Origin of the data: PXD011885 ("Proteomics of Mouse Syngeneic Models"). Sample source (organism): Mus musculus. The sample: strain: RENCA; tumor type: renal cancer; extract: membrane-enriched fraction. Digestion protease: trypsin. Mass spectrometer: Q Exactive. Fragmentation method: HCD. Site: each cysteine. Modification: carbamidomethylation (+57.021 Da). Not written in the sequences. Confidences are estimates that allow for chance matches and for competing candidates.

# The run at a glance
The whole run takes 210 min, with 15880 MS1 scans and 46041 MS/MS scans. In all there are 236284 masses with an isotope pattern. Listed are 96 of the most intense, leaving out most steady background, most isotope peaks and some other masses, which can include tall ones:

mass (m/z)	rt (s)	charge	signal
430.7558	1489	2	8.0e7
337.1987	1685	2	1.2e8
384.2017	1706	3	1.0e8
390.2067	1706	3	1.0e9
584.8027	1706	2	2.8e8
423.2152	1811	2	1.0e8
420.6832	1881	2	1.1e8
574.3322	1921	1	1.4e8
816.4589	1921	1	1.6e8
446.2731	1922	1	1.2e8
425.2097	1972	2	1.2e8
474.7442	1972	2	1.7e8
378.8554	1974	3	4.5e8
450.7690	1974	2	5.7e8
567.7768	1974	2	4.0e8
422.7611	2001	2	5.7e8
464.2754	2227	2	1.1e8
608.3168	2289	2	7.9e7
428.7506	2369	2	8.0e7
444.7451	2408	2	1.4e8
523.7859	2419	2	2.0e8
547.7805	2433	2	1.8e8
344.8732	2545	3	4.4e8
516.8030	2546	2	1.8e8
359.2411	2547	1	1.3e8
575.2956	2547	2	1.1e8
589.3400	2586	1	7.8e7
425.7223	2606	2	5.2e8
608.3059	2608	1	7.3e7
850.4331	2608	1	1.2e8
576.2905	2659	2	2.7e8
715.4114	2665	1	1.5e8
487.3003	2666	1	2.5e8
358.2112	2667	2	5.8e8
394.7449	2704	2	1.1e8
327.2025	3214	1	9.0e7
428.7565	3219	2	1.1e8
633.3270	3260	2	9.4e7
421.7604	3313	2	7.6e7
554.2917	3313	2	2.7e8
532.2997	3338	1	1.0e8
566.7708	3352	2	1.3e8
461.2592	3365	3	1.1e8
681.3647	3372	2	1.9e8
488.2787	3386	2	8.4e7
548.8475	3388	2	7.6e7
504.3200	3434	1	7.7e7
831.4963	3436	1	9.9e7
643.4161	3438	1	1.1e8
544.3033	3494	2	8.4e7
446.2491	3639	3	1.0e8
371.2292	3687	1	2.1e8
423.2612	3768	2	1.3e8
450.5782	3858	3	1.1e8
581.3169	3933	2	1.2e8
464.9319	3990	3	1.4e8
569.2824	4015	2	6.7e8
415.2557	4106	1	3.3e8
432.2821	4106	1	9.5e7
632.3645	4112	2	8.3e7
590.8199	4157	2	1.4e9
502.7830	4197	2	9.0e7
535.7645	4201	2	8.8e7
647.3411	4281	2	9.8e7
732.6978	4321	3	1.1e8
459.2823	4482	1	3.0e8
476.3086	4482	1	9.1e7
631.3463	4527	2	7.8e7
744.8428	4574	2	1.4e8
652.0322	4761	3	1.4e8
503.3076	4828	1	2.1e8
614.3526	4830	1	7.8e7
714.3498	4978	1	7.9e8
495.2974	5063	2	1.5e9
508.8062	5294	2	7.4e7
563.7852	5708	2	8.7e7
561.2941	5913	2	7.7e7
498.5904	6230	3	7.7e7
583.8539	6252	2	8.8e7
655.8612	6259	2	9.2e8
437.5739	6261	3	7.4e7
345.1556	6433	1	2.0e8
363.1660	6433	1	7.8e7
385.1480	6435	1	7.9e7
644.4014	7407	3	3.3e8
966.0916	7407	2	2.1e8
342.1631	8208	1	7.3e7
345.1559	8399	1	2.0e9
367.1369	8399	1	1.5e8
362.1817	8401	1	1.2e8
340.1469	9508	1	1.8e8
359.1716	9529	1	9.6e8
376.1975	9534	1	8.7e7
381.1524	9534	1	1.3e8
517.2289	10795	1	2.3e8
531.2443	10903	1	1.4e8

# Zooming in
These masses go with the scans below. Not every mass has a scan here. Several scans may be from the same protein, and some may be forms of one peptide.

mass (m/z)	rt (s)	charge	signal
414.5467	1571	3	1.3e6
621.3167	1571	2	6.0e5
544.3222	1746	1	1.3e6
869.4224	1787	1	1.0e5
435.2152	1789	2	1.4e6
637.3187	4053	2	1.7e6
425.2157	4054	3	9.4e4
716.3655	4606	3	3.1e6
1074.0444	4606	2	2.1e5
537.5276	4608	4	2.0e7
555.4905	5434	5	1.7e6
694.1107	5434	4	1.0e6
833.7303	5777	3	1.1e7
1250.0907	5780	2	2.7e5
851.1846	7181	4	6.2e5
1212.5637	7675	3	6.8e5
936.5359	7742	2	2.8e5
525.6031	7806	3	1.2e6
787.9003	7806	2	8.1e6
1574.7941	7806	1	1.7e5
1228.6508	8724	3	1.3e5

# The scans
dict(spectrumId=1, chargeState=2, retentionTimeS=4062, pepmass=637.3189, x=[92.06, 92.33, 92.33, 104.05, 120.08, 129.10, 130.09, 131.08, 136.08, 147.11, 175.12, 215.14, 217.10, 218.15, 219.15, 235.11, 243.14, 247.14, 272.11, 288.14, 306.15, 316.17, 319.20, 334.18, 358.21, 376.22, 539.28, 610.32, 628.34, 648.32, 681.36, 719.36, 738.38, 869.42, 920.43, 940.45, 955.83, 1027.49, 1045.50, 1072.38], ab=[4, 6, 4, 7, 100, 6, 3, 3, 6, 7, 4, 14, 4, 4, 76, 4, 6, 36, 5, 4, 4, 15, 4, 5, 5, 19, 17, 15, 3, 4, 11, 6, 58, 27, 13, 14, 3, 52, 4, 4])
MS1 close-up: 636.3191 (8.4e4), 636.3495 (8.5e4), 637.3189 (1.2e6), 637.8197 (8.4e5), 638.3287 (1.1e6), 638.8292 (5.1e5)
Candidate: VFSAMGAAYGTAK
Confidence: 99%
Fragment assignments:
147.11 → y1
218.15 → y2
319.20 → y3
376.22 → y4
539.28 → y5
610.32 → y6
681.36 → y7
738.38 → y8
869.42 → y9
940.45 → y10
1027.49 → y11
247.14 → b2
334.18 → b3
129.10 → y1-H2O
130.09 → y1-NH3
358.21 → y4-H2O
316.17 → b3-H2O
219.15 → a2
217.10 → int FS-H2O
235.11 → int FS
288.14 → int FSA-H2O
306.15 → int FSA
104.05 → M immonium
120.08 → F immonium
136.08 → Y immonium

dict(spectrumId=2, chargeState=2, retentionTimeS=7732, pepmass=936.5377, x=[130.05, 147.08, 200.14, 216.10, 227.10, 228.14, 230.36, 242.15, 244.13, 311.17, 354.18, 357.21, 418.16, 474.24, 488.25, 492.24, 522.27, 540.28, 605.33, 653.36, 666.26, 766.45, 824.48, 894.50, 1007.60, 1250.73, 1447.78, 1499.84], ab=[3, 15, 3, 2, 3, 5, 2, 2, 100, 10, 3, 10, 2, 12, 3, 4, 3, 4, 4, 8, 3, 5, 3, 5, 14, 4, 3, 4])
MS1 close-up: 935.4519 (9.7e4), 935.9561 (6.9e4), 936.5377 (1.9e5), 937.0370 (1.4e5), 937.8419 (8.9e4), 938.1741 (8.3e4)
Candidate: not identified

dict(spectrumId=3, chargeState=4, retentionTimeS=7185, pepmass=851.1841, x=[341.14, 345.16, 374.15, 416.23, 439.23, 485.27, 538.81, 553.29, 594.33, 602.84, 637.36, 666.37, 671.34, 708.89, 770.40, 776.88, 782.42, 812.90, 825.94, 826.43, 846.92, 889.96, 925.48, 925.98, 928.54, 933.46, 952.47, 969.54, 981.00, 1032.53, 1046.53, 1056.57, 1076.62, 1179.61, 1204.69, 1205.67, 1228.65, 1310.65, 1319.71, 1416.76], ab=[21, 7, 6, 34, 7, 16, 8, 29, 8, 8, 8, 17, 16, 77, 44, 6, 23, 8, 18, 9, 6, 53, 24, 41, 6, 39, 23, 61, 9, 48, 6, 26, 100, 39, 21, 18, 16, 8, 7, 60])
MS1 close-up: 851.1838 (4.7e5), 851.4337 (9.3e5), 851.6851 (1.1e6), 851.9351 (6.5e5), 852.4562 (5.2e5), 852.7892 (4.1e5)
Candidate: KEEVGGAVYVFMNQAGASFPDQPSLLLHGPSR
Confidence: 99%
Fragment assignments:
416.23 → y4
553.29 → y5
666.37 → y6
1076.62 → y10
538.81 → y10²⁺
1204.69 → y11
602.84 → y11²⁺
1319.71 → y12
1416.76 → y13
708.89 → y13²⁺
782.42 → y14²⁺
825.94 → y15²⁺
889.96 → y17²⁺
925.48 → y18²⁺
1046.53 → y20²⁺
671.34 → b7
770.40 → b8
933.46 → b9
1032.53 → b10
1179.61 → b11
1310.65 → b12
776.88 → b14²⁺
594.33 → y11-NH3²⁺
981.00 → y19-NH3²⁺
846.92 → prec-NH3⁴⁺
341.14 → int PDQ
374.15 → int MNQ
925.98 → y18²⁺ isotope

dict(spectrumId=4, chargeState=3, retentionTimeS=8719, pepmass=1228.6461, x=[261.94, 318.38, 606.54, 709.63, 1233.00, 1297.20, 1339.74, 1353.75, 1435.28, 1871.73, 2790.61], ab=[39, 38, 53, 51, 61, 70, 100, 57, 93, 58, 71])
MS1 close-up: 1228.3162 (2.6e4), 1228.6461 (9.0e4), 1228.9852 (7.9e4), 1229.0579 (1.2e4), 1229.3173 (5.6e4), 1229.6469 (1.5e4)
Candidate: GSEEQGNLYIGYTVQVGN(+0.98)AILHPTDIITVVTGAPR
Confidence: 50%
Other possibilities: GSEEQGNLYIGYTVQ(+0.98)VGNAILHPTDIITVVTGAPR 5%
Fragment assignments for the first candidate:
1339.74 → y13
1297.20 → y25²⁺
1353.75 → y26²⁺
1435.28 → y27²⁺

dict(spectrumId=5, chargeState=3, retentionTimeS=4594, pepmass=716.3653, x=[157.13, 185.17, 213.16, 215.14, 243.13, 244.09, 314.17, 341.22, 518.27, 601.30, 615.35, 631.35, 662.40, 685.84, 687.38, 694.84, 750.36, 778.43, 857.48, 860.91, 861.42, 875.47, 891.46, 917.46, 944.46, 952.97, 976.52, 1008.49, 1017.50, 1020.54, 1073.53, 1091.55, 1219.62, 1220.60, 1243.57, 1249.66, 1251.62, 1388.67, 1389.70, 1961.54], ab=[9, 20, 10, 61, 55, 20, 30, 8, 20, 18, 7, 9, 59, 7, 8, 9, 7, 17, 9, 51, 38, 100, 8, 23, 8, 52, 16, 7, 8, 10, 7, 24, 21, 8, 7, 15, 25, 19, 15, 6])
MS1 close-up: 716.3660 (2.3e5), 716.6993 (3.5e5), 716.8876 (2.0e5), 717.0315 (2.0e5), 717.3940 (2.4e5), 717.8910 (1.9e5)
Candidate: LEALGFQHSCINDYRPVK
Confidence: 99%
Fragment assignments:
662.40 → y5
891.46 → y7
1251.62 → y10
1388.67 → y11
694.84 → y11²⁺
860.91 → y14²⁺
917.46 → y15²⁺
952.97 → y16²⁺
1017.50 → y17²⁺
243.13 → b2
314.17 → b3
631.35 → b6
685.84 → b12²⁺
750.36 → y12-NH3²⁺
944.46 → y16-NH3²⁺
1008.49 → y17-H2O²⁺
215.14 → a2
Likely also present: LVQDTPFLTGQGR/2 at m/z 716.39, with b2 213.16, b3 341.22, y5 518.27, y8 875.47, y9 976.52, y10 1091.55

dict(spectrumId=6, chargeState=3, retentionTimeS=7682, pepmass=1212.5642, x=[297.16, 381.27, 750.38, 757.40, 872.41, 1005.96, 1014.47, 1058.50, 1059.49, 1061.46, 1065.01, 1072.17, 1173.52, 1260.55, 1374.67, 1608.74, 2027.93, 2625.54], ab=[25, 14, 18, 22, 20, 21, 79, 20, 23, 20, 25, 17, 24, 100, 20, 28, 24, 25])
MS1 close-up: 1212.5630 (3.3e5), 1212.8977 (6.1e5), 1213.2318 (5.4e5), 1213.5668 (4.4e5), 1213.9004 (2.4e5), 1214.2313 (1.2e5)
Candidate: EALKDEYDDLSDLTPAQQETLSDWDSQFTFK
Confidence: 60%
Fragment assignments:
757.40 → y6
872.41 → y7
1058.50 → y8
1173.52 → y9
1260.55 → y10
2027.93 → y17
1014.47 → y17²⁺
1065.01 → y18²⁺
1608.74 → b14
1005.96 → y17-NH3²⁺
297.16 → int PAQ

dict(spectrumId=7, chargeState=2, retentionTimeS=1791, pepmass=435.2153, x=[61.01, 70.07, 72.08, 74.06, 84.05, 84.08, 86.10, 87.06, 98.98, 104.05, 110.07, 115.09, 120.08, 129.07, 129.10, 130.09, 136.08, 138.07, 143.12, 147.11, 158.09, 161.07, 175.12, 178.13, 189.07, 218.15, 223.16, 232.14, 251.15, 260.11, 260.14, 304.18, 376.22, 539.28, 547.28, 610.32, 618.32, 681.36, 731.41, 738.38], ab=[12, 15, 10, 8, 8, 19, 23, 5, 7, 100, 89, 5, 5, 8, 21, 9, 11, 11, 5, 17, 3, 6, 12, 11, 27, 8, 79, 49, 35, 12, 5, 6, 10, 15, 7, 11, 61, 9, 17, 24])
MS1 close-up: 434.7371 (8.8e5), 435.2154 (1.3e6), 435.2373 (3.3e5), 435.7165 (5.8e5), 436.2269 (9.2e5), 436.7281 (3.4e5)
Compared with scan 1, this peptide measures about 404.21 Da lighter. Recurring here: scan 1's y1, y2, y4, y5, y6, y7 and y8.
Candidate: MGAAYGTAK
Confidence: 99%
Fragment assignments:
147.11 → y1
218.15 → y2
376.22 → y4
539.28 → y5
610.32 → y6
681.36 → y7
738.38 → y8
189.07 → b2
260.11 → b3
129.10 → y1-H2O
130.09 → y1-NH3
161.07 → a2
74.06 → T immonium
84.08 → K-NH3 immonium
104.05 → M immonium
136.08 → Y immonium

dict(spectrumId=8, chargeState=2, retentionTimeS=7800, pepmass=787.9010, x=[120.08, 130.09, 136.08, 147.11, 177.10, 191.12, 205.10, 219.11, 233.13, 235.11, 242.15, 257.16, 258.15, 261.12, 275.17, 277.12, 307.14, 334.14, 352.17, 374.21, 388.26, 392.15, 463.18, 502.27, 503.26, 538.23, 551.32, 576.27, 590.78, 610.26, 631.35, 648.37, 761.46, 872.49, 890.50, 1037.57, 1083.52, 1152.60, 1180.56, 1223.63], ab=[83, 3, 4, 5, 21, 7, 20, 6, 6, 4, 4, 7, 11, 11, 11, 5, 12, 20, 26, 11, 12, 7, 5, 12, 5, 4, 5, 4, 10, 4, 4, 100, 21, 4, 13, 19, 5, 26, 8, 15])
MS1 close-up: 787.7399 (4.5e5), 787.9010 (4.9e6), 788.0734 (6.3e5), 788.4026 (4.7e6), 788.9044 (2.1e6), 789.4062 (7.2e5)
Candidate: GFFADFEIPYLQK
Confidence: 99%
Fragment assignments:
147.11 → y1
275.17 → y2
388.26 → y3
551.32 → y4
648.37 → y5
761.46 → y6
890.50 → y7
1037.57 → y8
1152.60 → y9
1223.63 → y10
205.10 → b2
352.17 → b3
538.23 → b5
130.09 → y1-NH3
257.16 → y2-H2O
258.15 → y2-NH3
631.35 → y5-NH3
872.49 → y7-H2O
177.10 → a2
191.12 → int FA-CO
219.11 → int FA
233.13 → int PY-CO
242.15 → int LQ
261.12 → int PY
277.12 → int FE
334.14 → int FAD
374.21 → int IPY
392.15 → int DFE
463.18 → int ADFE
502.27 → int PYLQ
120.08 → F immonium
136.08 → Y immonium

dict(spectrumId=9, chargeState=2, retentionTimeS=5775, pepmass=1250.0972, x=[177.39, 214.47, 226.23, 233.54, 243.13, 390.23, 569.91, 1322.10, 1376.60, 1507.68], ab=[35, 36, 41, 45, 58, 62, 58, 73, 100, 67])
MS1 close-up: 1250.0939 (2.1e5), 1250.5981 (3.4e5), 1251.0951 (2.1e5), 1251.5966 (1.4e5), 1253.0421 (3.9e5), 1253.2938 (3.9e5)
Candidate: IEIWVMHDVGGPNVESCGEGSVK
Confidence: 60%
Fragment assignments:
390.23 → y4
1376.60 → y14
243.13 → b2

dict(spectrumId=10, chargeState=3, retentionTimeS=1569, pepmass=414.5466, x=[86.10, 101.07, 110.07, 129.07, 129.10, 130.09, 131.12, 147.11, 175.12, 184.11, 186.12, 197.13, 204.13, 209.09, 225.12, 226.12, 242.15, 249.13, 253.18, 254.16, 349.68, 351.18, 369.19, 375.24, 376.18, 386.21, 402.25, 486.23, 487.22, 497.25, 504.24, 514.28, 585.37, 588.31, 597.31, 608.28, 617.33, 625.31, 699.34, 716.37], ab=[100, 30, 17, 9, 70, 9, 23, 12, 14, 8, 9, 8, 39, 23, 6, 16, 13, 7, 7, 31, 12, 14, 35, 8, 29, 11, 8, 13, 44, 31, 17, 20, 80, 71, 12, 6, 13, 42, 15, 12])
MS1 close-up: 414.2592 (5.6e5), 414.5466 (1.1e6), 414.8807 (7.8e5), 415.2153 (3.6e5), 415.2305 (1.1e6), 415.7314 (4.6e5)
Candidate: RPDQQLQGDGK
Confidence: 99%
Fragment assignments:
147.11 → y1
204.13 → y2
376.18 → y4
504.24 → y5
617.33 → y6
254.16 → b2
369.19 → b3
497.25 → b4
249.13 → b4²⁺
625.31 → b5
129.10 → y1-H2O
130.09 → y1-NH3
186.12 → y2-H2O
486.23 → y5-H2O
487.22 → y5-NH3
351.18 → b3-H2O
608.28 → b5-NH3
597.31 → a5
242.15 → int QL
86.10 → L/I immonium
101.07 → Q immonium

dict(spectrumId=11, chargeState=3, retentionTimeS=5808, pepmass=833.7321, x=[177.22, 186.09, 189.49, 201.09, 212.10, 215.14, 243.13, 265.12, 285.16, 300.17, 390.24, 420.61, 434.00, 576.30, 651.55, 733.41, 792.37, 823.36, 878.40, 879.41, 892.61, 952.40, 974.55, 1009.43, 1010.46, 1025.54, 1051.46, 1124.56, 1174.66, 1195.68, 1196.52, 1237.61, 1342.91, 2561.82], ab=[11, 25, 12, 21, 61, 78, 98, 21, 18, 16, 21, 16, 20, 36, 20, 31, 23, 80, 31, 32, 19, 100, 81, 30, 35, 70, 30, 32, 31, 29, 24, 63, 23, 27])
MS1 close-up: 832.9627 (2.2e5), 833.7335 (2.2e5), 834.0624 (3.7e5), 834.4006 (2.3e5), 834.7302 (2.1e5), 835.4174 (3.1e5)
Candidate: IEIWVMHDVGGPNVESCGEGSVK
Confidence: 90%
Fragment assignments:
390.24 → y4
576.30 → y6
823.36 → y8
952.40 → y9
1051.46 → y10
243.13 → b2
1237.61 → b11
215.14 → a2
212.10 → int PN
300.17 → int IW

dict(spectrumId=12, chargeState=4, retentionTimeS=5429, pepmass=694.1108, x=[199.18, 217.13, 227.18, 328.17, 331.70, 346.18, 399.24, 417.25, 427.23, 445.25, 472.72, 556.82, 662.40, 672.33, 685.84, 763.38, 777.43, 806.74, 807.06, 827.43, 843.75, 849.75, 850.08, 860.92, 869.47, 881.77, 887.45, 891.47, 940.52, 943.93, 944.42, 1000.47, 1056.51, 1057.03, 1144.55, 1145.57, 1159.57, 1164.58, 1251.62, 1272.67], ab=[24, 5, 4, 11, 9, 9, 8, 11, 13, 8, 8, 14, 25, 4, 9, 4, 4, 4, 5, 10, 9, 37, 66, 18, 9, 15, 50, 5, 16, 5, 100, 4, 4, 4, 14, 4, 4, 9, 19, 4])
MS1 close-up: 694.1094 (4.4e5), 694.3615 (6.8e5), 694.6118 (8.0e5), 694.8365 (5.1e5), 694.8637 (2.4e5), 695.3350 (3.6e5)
Relative to scan 5, this peptide measures about 626.34 Da heavier. The peaks in common include scan 5's y5, y7, y10 and y14²⁺. Shifted by that mass: scan 5's b2 to 869.47 (b7 here), b3 to 940.52 (b8 here).
Candidate: ILEDRLEALGFQHSCINDYRPVK
Confidence: 99%
Fragment assignments:
662.40 → y5
331.70 → y5²⁺
777.43 → y6
891.47 → y7
1164.58 → y9
1251.62 → y10
860.92 → y14²⁺
806.74 → y20³⁺
849.75 → y21³⁺
887.45 → y22³⁺
227.18 → b2
869.47 → b7
940.52 → b8
1056.51 → b18²⁺
685.84 → y11-H2O²⁺
199.18 → a2
399.24 → int RLE
850.08 → y21³⁺ isotope

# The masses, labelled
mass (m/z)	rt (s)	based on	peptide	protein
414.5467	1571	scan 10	RPDQQLQGDGK	Serbp1
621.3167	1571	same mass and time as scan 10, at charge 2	RPDQQLQGDGK	Serbp1
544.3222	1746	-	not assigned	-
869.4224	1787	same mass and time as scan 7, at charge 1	MGAAYGTAK	Atp6v0c
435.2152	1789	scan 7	MGAAYGTAK	Atp6v0c
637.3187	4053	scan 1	VFSAMGAAYGTAK	Atp6v0c
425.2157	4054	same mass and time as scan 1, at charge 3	VFSAMGAAYGTAK	Atp6v0c
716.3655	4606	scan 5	LEALGFQHSCINDYRPVK	Bst1
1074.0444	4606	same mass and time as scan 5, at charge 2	LEALGFQHSCINDYRPVK	Bst1
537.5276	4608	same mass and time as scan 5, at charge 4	LEALGFQHSCINDYRPVK	Bst1
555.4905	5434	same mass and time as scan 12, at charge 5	ILEDRLEALGFQHSCINDYRPVK	Bst1
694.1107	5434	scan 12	ILEDRLEALGFQHSCINDYRPVK	Bst1
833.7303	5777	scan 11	IEIWVMHDVGGPNVESCGEGSVK	Bst1
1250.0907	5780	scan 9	IEIWVMHDVGGPNVESCGEGSVK (uncertain)	Bst1, if the peptide is right
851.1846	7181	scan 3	KEEVGGAVYVFMNQAGASFPDQPSLLLHGPSR	Itga3
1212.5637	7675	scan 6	EALKDEYDDLSDLTPAQQETLSDWDSQFTFK (uncertain)	Pgrmc1, if the peptide is right
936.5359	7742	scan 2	not assigned	-
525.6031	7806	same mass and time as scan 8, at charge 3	GFFADFEIPYLQK	Bst1
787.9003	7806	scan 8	GFFADFEIPYLQK	Bst1
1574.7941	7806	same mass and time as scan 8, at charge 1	GFFADFEIPYLQK	Bst1
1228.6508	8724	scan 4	GSEEQGNLYIGYTVQVGN(+0.98)AILHPTDIITVVTGAPR (uncertain)	Itga3, if the peptide is right

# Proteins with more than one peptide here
- Scans 1 and 7: 2 peptides of V-type proton ATPase 16 kDa proteolipid subunit c (Atp6v0c, P63082). These scans cover residues 24-36 of its 155 residues.
- Scans 5, 8, 11 and 12: 4 peptides of ADP-ribosyl cyclase/cyclic ADP-ribose hydrolase 2 (Bst1, Q64277). These scans cover residues 197-209 and 215-260 of its 311 residues. Scan 9 may belong here too.